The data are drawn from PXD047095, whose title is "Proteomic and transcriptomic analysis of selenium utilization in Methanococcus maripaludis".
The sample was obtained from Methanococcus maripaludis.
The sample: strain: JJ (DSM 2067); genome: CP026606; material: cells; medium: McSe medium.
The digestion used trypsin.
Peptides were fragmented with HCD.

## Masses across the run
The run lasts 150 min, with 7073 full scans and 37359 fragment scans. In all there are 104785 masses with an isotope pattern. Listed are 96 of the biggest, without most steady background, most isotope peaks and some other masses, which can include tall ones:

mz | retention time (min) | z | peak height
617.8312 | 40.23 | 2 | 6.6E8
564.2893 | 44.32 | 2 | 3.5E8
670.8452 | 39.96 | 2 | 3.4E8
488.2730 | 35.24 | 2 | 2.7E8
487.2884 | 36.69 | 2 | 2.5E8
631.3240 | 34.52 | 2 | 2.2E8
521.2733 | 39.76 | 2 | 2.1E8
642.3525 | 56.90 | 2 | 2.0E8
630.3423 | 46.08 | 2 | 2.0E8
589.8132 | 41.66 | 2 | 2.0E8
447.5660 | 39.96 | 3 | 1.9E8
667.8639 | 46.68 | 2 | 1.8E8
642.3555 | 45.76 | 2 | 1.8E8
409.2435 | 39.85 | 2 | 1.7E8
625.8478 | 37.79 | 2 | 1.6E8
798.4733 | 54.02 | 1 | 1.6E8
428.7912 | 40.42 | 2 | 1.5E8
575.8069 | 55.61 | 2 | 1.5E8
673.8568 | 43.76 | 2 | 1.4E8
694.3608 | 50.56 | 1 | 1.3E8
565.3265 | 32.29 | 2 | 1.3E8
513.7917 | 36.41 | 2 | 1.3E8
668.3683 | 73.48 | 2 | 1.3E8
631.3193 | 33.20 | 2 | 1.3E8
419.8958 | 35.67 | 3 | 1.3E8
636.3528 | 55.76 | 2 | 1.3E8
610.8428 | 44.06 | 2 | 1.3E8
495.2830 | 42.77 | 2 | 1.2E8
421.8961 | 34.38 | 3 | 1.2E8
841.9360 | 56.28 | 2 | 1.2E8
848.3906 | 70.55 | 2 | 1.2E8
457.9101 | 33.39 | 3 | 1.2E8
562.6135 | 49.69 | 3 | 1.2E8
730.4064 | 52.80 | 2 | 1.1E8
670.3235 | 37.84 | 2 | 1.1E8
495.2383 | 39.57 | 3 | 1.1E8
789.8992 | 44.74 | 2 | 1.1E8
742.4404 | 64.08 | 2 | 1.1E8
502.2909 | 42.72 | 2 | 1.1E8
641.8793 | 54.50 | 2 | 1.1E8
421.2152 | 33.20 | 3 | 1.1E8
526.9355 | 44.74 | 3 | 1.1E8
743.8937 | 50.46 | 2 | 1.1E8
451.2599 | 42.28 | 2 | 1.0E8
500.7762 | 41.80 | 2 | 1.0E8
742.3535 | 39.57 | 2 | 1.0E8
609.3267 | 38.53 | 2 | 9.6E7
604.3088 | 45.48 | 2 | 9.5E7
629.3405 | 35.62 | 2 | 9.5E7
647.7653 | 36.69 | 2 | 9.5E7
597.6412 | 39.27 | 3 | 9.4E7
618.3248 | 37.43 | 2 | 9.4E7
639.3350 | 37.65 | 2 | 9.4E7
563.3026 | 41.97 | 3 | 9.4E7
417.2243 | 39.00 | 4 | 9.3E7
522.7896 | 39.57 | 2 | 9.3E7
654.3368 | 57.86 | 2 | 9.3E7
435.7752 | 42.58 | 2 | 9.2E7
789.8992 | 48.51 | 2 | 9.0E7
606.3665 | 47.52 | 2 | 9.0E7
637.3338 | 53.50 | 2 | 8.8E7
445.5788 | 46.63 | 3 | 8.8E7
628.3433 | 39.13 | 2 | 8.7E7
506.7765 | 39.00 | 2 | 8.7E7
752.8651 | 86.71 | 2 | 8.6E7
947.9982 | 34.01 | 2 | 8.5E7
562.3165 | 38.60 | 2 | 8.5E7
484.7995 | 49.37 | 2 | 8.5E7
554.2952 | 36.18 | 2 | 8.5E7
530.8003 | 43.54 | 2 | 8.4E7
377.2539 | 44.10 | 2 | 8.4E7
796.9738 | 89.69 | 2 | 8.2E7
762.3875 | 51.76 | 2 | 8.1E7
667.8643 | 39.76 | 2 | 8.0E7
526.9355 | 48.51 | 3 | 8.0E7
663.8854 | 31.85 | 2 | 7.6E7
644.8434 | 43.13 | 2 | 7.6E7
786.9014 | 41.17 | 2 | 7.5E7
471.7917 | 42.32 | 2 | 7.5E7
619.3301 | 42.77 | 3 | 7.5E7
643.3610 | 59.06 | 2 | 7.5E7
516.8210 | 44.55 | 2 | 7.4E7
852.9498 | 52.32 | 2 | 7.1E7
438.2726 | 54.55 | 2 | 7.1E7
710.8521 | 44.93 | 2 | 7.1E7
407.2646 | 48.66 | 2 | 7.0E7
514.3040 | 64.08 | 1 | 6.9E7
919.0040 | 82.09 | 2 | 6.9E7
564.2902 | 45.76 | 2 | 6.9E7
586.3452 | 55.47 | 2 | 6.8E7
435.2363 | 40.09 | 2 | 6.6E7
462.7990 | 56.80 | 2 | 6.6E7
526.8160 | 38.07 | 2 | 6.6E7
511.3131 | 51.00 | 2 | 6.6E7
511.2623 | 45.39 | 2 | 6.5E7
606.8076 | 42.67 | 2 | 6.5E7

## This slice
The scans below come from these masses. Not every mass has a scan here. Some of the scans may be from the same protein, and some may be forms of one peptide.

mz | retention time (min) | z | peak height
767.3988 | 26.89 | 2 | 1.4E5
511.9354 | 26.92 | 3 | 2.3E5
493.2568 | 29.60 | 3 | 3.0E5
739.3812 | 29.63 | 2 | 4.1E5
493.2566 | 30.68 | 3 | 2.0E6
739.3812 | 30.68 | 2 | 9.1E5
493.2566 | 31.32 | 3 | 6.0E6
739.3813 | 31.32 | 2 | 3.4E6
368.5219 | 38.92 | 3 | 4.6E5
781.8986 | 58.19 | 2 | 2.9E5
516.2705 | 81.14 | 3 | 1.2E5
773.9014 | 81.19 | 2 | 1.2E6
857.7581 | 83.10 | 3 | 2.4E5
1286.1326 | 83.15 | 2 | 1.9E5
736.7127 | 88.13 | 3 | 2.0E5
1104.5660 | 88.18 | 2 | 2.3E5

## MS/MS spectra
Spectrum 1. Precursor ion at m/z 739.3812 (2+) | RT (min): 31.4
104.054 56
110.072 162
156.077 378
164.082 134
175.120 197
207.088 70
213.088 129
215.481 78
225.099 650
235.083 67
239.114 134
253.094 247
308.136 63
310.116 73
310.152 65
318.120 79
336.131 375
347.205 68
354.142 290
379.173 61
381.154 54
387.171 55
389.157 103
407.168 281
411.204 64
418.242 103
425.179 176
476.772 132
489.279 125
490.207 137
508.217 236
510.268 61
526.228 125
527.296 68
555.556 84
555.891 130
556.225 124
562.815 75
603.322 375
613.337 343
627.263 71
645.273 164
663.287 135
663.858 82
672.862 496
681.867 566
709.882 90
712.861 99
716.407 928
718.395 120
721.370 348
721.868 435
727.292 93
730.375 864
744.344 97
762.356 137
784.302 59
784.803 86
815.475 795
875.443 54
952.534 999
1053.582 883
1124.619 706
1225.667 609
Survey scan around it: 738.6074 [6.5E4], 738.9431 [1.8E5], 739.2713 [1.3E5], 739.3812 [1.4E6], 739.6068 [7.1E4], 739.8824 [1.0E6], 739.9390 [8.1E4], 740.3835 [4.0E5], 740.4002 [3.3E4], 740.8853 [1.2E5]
Peak assignments: [(175.120, "y1"), (347.205, "y3"), (418.242, "y4"), (489.279, "y5"), (603.322, "y6"), (716.407, "y7"), (815.475, "y8"), (952.534, "y9"), (476.772, "y9^2"), (1053.582, "y10"), (527.296, "y10^2"), (1124.619, "y11"), (562.815, "y11^2"), (1225.667, "y12"), (613.337, "y12^2"), (681.867, "y13^2"), (253.094, "b2"), (354.142, "b3"), (425.179, "b4"), (526.228, "b5"), (663.287, "b6"), (762.356, "b7"), (875.443, "b8"), (672.862, "y13-18^2"), (235.083, "b2-18"), (336.131, "b3-18"), (407.168, "b4-18"), (508.217, "b5-18"), (645.273, "b6-18"), (744.344, "b7-18"), (225.099, "a2"), (730.375, "precursor-18^2"), (239.114, "internal-HT"), (310.152, "internal-HTA"), (110.072, "H immonium")]
Peptide matches:
- N[+0.9840]HTATHVINAAATR: 99%
From: Alanine--tRNA ligase (alaS, P61710)

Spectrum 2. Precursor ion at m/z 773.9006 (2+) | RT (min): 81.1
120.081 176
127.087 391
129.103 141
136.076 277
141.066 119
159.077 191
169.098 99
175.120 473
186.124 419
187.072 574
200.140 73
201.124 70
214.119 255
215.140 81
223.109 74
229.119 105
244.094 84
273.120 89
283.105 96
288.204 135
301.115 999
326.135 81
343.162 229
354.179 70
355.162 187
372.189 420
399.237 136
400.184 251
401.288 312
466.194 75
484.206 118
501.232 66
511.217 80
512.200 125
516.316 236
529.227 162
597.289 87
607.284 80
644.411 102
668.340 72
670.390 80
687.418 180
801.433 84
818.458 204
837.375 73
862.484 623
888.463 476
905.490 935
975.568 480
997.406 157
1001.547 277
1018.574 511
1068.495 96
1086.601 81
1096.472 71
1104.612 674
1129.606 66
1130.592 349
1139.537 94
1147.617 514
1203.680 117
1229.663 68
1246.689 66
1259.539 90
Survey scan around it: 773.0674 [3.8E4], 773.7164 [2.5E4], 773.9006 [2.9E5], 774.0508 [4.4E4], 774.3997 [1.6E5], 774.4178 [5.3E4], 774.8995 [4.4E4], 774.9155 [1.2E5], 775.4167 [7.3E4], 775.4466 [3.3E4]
Peak assignments: [(175.120, "y1"), (288.204, "y2"), (401.288, "y3"), (516.316, "y4"), (687.418, "y5"), (818.458, "y6"), (905.490, "y7"), (1018.574, "y8"), (1147.617, "y9"), (1246.689, "y10"), (187.072, "b2"), (301.115, "b3"), (400.184, "b4"), (529.227, "b5"), (670.390, "y5-17"), (801.433, "y6-17"), (888.463, "y7-17"), (1001.547, "y8-17"), (1129.606, "y9-18"), (1130.592, "y9-17"), (1229.663, "y10-17"), (283.105, "b3-18"), (511.217, "b5-18"), (512.200, "b5-17"), (159.077, "a2"), (273.120, "a3"), (372.189, "a4"), (501.232, "a5"), (186.124, "internal-NV-28"), (201.124, "internal-LS"), (214.119, "internal-NV"), (229.119, "internal-VE"), (244.094, "internal-EN"), (343.162, "internal-ENV")]
Peptide matches:
- GENVELSMK[+43.0058]DLIR: 45%
- GENVEISMK[+43.0058]DLIR: 45%
From: Alanine--tRNA ligase (alaS, P61710)

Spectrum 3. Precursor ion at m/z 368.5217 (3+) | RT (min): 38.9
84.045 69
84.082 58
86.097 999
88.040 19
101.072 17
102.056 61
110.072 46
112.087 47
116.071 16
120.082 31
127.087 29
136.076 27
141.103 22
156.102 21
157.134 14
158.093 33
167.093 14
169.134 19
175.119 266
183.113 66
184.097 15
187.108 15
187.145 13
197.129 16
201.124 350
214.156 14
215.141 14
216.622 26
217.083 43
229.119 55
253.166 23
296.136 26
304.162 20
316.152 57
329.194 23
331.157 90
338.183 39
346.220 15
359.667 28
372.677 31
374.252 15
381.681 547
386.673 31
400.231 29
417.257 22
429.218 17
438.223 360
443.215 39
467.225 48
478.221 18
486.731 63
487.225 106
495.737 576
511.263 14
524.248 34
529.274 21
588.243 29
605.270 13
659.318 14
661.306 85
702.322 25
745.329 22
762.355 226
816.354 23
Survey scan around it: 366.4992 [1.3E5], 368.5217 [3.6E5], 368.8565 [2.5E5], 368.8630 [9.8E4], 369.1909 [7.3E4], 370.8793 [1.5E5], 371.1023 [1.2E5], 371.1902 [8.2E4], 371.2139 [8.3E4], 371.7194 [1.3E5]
Peak assignments: [(175.119, "y1"), (304.162, "y2"), (467.225, "y3"), (661.306, "y4"), (331.157, "y4^2"), (762.355, "y5"), (381.681, "y5^2"), (438.223, "y6^2"), (495.737, "y7^2"), (229.119, "b2"), (158.093, "y1-17"), (745.329, "y5-17"), (372.677, "y5-18^2"), (429.218, "y6-18^2"), (486.731, "y7-18^2"), (487.225, "y7-17^2"), (201.124, "a2"), (187.145, "internal-IT-28"), (197.129, "internal-IT-18"), (215.141, "internal-IT"), (296.136, "internal-TH[+57.0215]"), (524.248, "internal-DITH[+57.0215]"), (588.243, "internal-TH[+57.0215]YE"), (84.045, "E-18 immonium"), (86.097, "L/I immonium"), (88.040, "D immonium"), (102.056, "E immonium"), (110.072, "H immonium"), (112.087, "R-17 immonium"), (136.076, "Y immonium")]
Peptide matches:
- LDITH[+57.0215]YER: 75%
From: Alanine--tRNA ligase (alaS, P61710), if the peptide is right

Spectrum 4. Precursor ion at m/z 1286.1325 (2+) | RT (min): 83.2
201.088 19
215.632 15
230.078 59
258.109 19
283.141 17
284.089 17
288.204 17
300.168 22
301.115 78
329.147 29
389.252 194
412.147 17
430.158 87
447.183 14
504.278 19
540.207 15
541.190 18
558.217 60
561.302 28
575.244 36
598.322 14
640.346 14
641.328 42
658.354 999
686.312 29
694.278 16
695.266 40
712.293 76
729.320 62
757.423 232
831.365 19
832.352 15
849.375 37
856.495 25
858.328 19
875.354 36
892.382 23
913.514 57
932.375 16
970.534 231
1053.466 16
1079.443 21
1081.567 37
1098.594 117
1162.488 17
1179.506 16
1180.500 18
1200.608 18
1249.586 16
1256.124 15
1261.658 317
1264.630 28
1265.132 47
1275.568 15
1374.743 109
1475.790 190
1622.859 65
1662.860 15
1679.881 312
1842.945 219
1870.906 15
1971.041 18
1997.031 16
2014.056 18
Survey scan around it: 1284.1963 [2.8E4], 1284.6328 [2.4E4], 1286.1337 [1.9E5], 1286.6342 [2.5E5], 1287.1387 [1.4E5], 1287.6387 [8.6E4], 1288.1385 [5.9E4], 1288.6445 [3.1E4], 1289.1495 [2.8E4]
Peak assignments: [(288.204, "y2"), (389.252, "y3"), (504.278, "y4"), (561.302, "y5"), (658.354, "y6"), (757.423, "y7"), (856.495, "y8"), (913.514, "y9"), (970.534, "y10"), (1098.594, "y11"), (1261.658, "y12"), (1374.743, "y13"), (1475.790, "y14"), (1622.859, "y15"), (1679.881, "y16"), (1842.945, "y17"), (2014.056, "y18"), (230.078, "b2"), (301.115, "b3"), (430.158, "b4"), (558.217, "b5"), (729.320, "b6"), (892.382, "b7"), (640.346, "y6-18"), (641.328, "y6-17"), (1081.567, "y11-17"), (1662.860, "y16-17"), (1997.031, "y18-17"), (284.089, "b3-17"), (412.147, "b4-18"), (540.207, "b5-18"), (541.190, "b5-17"), (712.293, "b6-17"), (875.354, "b7-17"), (932.375, "b8-17"), (1079.443, "b9-17"), (1179.506, "b10-18"), (1180.500, "b10-17"), (201.088, "internal-AE"), (258.109, "internal-EQ"), (300.168, "internal-QK[+43.0058]"), (329.147, "internal-AEQ")]
Peptide matches:
- NDAEQK[+43.0058]YGFTIYQGGVVPGDTLR: 90%
From: Alanine--tRNA ligase (alaS, P61710)

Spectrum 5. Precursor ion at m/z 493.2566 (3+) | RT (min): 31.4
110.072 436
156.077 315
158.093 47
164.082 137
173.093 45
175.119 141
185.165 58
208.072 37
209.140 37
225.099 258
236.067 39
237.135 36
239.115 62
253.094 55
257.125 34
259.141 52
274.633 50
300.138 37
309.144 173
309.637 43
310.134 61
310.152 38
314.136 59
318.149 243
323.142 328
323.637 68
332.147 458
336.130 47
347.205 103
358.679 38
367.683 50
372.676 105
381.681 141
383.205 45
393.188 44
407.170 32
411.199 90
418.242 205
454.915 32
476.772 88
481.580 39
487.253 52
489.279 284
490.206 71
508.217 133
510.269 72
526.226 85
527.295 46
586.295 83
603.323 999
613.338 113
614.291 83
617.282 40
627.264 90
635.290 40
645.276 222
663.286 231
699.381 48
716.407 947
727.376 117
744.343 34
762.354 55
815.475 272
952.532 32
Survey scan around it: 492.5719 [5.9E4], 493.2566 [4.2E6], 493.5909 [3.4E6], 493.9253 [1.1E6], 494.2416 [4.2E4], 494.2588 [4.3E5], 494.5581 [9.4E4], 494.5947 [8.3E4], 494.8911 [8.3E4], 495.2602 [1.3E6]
The same neutral mass as scan 1, at another charge and at about the same time. The peaks in common include scan 1's y5, y6, y7, y8, y9, y9^2, y10^2 and y12^2.
Peak assignments: [(175.119, "y1"), (347.205, "y3"), (418.242, "y4"), (489.279, "y5"), (603.323, "y6"), (716.407, "y7"), (815.475, "y8"), (952.532, "y9"), (476.772, "y9^2"), (527.295, "y10^2"), (613.338, "y12^2"), (454.915, "y13^3"), (253.094, "b2"), (526.226, "b5"), (663.286, "b6"), (332.147, "b6^2"), (762.354, "b7"), (381.681, "b7^2"), (158.093, "y1-17"), (259.141, "y2-17"), (586.295, "y6-17"), (699.381, "y7-17"), (236.067, "b2-17"), (336.130, "b3-18"), (407.170, "b4-18"), (508.217, "b5-18"), (645.276, "b6-18"), (323.142, "b6-18^2"), (323.637, "b6-17^2"), (744.343, "b7-18"), (372.676, "b7-18^2"), (225.099, "a2"), (635.290, "a6"), (487.253, "precursor-18^3"), (173.093, "internal-TA"), (209.140, "internal-HV-28"), (237.135, "internal-HV"), (239.115, "internal-HT"), (257.125, "internal-NAA"), (310.152, "internal-HTA"), (411.199, "internal-HTAT"), (110.072, "H immonium")]
Peptide matches:
- N[+0.9840]HTATHVINAAATR: 98%
From: Alanine--tRNA ligase (alaS, P61710)

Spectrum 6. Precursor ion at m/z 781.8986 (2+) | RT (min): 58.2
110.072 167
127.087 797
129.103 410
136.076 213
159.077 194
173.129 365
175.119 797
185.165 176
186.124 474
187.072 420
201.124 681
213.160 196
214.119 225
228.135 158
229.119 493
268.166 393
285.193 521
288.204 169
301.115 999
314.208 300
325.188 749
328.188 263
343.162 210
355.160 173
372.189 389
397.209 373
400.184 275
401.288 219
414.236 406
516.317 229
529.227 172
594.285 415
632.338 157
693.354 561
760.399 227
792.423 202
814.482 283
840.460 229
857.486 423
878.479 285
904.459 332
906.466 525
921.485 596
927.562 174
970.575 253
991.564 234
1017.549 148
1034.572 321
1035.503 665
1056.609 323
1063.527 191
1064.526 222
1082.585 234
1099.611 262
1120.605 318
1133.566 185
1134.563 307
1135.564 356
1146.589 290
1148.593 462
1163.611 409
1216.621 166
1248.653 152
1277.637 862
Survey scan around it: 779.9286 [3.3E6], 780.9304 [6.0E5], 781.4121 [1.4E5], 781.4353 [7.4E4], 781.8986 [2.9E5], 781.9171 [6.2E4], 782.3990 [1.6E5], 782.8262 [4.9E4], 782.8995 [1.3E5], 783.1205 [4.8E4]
Peak assignments: [(175.119, "y1"), (288.204, "y2"), (401.288, "y3"), (516.317, "y4"), (921.485, "y7"), (1034.572, "y8"), (1163.611, "y9"), (187.072, "b2"), (301.115, "b3"), (400.184, "b4"), (529.227, "b5"), (857.486, "y7-64"), (904.459, "y7-17"), (970.575, "y8-64"), (1017.549, "y8-17"), (1099.611, "y9-64"), (1146.589, "y9-17"), (159.077, "a2"), (372.189, "a4"), (343.162, "internal-ENV")]
Peptide matches:
- GENVELSM[+15.9949]K[+43.0058]DLIR: 45%
- GENVEISM[+15.9949]K[+43.0058]DLIR: 45%
From: Alanine--tRNA ligase (alaS, P61710)

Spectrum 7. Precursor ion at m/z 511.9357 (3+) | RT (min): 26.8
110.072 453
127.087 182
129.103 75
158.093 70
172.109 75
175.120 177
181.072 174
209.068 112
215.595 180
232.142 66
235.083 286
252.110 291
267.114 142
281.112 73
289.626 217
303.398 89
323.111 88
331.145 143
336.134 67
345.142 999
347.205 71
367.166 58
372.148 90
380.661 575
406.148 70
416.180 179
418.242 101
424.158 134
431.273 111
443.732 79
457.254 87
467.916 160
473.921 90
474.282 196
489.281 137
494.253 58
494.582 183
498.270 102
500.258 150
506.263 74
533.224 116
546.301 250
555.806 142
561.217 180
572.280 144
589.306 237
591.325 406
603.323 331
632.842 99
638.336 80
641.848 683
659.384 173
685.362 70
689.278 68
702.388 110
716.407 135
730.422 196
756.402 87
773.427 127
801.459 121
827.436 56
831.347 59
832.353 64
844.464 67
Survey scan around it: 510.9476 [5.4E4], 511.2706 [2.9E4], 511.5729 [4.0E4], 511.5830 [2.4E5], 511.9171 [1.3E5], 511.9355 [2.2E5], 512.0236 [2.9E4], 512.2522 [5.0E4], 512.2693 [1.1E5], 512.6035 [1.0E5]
Against scan 5, this peptide measures about 56.04 Da heavier. Recurring here: that scan's y1, y3, y4, y5, y6 and y7.
Peak assignments: [(175.120, "y1"), (347.205, "y3"), (418.242, "y4"), (489.281, "y5"), (603.323, "y6"), (716.407, "y7"), (555.806, "y10^2"), (591.325, "y11^2"), (641.848, "y12^2"), (473.921, "y13^3"), (252.110, "b2"), (158.093, "y1-17"), (632.842, "y12-18^2"), (235.083, "b2-17"), (336.134, "b3-17"), (506.263, "precursor-17^3"), (110.072, "H immonium")]
Peptide matches:
- NHTATH[+57.0215]VINAAATR: 65%
From: Alanine--tRNA ligase (alaS, P61710), if the peptide is right

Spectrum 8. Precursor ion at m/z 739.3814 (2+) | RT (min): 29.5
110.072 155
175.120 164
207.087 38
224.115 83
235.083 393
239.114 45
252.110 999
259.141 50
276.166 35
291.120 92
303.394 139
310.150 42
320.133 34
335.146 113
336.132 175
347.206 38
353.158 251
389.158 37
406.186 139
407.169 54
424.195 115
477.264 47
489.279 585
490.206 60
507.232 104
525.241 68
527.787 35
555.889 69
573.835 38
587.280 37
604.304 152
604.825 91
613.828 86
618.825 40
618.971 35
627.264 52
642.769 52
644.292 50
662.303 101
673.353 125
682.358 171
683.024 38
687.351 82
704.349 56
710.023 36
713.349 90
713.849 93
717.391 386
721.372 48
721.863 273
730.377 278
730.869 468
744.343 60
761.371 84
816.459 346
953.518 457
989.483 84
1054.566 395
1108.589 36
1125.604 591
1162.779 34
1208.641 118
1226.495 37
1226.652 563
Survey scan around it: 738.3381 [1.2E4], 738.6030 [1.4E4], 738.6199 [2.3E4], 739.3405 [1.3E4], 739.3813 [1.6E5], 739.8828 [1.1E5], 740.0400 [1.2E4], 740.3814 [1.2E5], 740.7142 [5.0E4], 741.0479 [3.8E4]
The same neutral mass as scan 5, at another charge, but 2 min earlier. A modification may sit on another residue here, which would move the fragments between the two sites. The peaks in common include that scan's y1, y3 and y5.
Peak assignments: [(175.120, "y1"), (276.166, "y2"), (347.206, "y3"), (489.279, "y5"), (604.304, "y6"), (717.391, "y7"), (816.459, "y8"), (953.518, "y9"), (477.264, "y9^2"), (1054.566, "y10"), (527.787, "y10^2"), (1125.604, "y11"), (1226.652, "y12"), (613.828, "y12^2"), (682.358, "y13^2"), (252.110, "b2"), (353.158, "b3"), (424.195, "b4"), (525.241, "b5"), (662.303, "b6"), (761.371, "b7"), (989.483, "b9"), (259.141, "y2-17"), (587.280, "y6-17"), (1208.641, "y12-18"), (604.825, "y12-18^2"), (673.353, "y13-18^2"), (235.083, "b2-17"), (335.146, "b3-18"), (336.132, "b3-17"), (406.186, "b4-18"), (407.169, "b4-17"), (507.232, "b5-18"), (644.292, "b6-18"), (744.343, "b7-17"), (224.115, "a2"), (730.377, "precursor-18^2"), (730.869, "precursor-17^2"), (239.114, "internal-HT"), (310.150, "internal-HTA"), (110.072, "H immonium")]
Peptide matches:
- NHTATHVIN[+0.9840]AAATR: 99%
From: Alanine--tRNA ligase (alaS, P61710)

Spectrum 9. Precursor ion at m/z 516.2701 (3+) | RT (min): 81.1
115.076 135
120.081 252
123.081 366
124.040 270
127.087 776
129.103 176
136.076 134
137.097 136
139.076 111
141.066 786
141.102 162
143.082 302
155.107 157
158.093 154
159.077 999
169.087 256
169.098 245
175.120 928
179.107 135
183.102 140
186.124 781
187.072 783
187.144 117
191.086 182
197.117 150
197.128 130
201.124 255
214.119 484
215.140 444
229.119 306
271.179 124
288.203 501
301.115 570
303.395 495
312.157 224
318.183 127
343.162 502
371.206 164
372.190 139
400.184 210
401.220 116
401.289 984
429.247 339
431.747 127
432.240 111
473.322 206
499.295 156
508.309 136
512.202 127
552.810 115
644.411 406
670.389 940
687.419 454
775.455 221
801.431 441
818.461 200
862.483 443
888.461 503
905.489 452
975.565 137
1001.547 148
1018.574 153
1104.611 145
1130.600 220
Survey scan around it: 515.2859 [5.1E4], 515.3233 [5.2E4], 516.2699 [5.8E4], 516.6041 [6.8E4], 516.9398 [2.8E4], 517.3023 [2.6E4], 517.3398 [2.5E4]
Peak assignments: no assignments
Peptide matches: none found

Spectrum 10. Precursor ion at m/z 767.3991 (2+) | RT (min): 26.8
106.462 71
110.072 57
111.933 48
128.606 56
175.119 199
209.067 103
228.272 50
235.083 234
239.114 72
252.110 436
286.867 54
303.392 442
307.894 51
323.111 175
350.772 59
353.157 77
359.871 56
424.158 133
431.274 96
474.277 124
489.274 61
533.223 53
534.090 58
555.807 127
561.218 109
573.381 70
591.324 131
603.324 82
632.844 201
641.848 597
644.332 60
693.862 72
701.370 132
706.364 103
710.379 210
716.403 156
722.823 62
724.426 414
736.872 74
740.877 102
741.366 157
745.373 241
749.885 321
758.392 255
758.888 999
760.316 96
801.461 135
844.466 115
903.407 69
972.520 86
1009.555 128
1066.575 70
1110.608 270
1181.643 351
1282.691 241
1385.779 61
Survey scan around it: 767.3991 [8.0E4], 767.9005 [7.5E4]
Against scan 8, the neutral mass is about 56.04 Da heavier. Recurring here: that scan's b2, b3, y1 and y5. Moved by the same mass, divided by the ion's charge: scan 8's y9 to 1009.555, y10 to 1110.608, y10^2 to 555.807, y11 to 1181.643, y12 to 1282.691.
Peak assignments: [(175.119, "y1"), (489.274, "y5"), (603.324, "y6"), (716.403, "y7"), (1009.555, "y9"), (1110.608, "y10"), (555.807, "y10^2"), (1181.643, "y11"), (591.324, "y11^2"), (1282.691, "y12"), (641.848, "y12^2"), (710.379, "y13^2"), (252.110, "b2"), (353.157, "b3"), (632.844, "y12-18^2"), (701.370, "y13-18^2"), (235.083, "b2-17"), (758.392, "precursor-18^2"), (758.888, "precursor-17^2"), (239.114, "internal-HT"), (110.072, "H immonium")]
Peptide matches:
- NHTATH[+57.0215]VINAAATR: 75%
From: Alanine--tRNA ligase (alaS, P61710), if the peptide is right

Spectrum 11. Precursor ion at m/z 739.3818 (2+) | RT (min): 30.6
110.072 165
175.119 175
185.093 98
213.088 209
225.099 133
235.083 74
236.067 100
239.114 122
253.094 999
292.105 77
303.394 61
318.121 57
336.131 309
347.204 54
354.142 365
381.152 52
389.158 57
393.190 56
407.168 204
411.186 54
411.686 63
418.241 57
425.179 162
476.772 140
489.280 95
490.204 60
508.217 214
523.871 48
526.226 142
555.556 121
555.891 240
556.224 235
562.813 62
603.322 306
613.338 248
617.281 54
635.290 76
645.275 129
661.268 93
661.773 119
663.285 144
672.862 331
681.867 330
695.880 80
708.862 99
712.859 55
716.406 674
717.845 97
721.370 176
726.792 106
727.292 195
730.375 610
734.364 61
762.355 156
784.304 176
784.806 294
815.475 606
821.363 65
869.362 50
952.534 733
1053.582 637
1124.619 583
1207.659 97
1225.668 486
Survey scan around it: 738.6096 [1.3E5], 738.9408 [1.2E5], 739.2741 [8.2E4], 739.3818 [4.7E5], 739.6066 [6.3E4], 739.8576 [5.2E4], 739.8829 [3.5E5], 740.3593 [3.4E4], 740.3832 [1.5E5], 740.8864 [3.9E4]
Same precursor as scan 8. A modification may sit on another residue here, which would move the fragments between the two sites. The peaks in common include that scan's y1, y3 and y5.
Peak assignments: [(175.119, "y1"), (347.204, "y3"), (418.241, "y4"), (489.280, "y5"), (603.322, "y6"), (716.406, "y7"), (815.475, "y8"), (952.534, "y9"), (476.772, "y9^2"), (1053.582, "y10"), (1124.619, "y11"), (562.813, "y11^2"), (1225.668, "y12"), (613.338, "y12^2"), (681.867, "y13^2"), (253.094, "b2"), (354.142, "b3"), (425.179, "b4"), (526.226, "b5"), (663.285, "b6"), (762.355, "b7"), (1207.659, "y12-18"), (672.862, "y13-18^2"), (235.083, "b2-18"), (236.067, "b2-17"), (336.131, "b3-18"), (407.168, "b4-18"), (508.217, "b5-18"), (645.275, "b6-18"), (225.099, "a2"), (635.290, "a6"), (734.364, "a7"), (730.375, "precursor-18^2"), (239.114, "internal-HT"), (110.072, "H immonium")]
Peptide matches:
- N[+0.9840]HTATHVINAAATR: 99%
From: Alanine--tRNA ligase (alaS, P61710)

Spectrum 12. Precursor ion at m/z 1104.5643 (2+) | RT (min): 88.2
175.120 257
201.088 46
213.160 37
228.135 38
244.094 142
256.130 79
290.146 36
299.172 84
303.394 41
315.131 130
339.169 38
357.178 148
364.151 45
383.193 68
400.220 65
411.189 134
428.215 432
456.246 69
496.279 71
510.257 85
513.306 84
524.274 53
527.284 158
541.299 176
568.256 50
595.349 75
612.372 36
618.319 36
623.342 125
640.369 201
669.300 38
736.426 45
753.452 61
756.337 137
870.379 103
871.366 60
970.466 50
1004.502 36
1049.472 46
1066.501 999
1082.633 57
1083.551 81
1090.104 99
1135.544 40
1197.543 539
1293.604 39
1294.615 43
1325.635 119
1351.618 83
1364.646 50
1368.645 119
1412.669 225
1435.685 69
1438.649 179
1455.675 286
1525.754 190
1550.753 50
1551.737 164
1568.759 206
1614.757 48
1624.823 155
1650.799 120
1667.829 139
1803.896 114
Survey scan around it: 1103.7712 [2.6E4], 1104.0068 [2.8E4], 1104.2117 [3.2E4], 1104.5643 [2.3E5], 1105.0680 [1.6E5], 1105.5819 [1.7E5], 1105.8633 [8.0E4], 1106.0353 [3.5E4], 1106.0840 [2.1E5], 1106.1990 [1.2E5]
Peak assignments: [(175.120, "y1"), (290.146, "y2"), (568.256, "y4"), (669.300, "y5"), (756.337, "y6"), (870.379, "y7"), (1066.501, "y9"), (1197.543, "y10"), (1368.645, "y11"), (1455.675, "y12"), (1568.759, "y13"), (1667.829, "y14"), (299.172, "b3"), (428.215, "b4"), (541.299, "b5"), (640.369, "b6"), (753.452, "b7"), (1049.472, "y9-17"), (1351.618, "y11-17"), (1438.649, "y12-17"), (1550.753, "y13-18"), (1551.737, "y13-17"), (1650.799, "y14-17"), (411.189, "b4-17"), (524.274, "b5-17"), (623.342, "b6-17"), (736.426, "b7-17"), (400.220, "a4"), (513.306, "a5"), (612.372, "a6"), (213.160, "internal-IV"), (244.094, "internal-NE"), (315.131, "internal-ANE"), (339.169, "internal-NEI-18"), (357.178, "internal-NEI"), (456.246, "internal-NEIV")]
Peptide matches:
- IANEIVLSK[+43.0058]MPVNSTFMDR: 90%
From: Alanine--tRNA ligase (alaS, P61710)

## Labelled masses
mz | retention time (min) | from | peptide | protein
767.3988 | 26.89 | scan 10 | NHTATH[+57.0215]VINAAATR (uncertain) | alaS, if the peptide is right
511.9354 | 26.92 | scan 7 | NHTATH[+57.0215]VINAAATR (uncertain) | alaS, if the peptide is right
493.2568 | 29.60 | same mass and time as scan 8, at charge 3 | NHTATHVIN[+0.9840]AAATR | alaS
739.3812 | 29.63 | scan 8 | NHTATHVIN[+0.9840]AAATR | alaS
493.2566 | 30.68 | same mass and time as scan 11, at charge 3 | N[+0.9840]HTATHVINAAATR | alaS
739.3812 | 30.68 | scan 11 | N[+0.9840]HTATHVINAAATR | alaS
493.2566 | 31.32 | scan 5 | N[+0.9840]HTATHVINAAATR | alaS
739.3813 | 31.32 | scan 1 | N[+0.9840]HTATHVINAAATR | alaS
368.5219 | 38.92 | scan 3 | LDITH[+57.0215]YER (uncertain) | alaS, if the peptide is right
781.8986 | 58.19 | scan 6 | GENVELSM[+15.9949]K[+43.0058]DLIR (I or L uncertain) | alaS
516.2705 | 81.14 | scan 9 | no label | -
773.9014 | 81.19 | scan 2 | GENVELSMK[+43.0058]DLIR (I or L uncertain) | alaS
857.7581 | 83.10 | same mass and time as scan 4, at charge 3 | NDAEQK[+43.0058]YGFTIYQGGVVPGDTLR | alaS
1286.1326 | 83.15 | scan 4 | NDAEQK[+43.0058]YGFTIYQGGVVPGDTLR | alaS
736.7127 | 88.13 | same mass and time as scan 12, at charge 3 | IANEIVLSK[+43.0058]MPVNSTFMDR | alaS
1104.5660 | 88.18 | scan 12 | IANEIVLSK[+43.0058]MPVNSTFMDR | alaS

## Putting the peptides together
- Scans 1, 2, 4, 5, 6, 8, 11 and 12: 4 peptides of Alanine--tRNA ligase (alaS, P61710). These scans cover residues 595-608, 647-688 and 847-859 of its 892 residues. Scans 3, 7 and 10 may belong here too.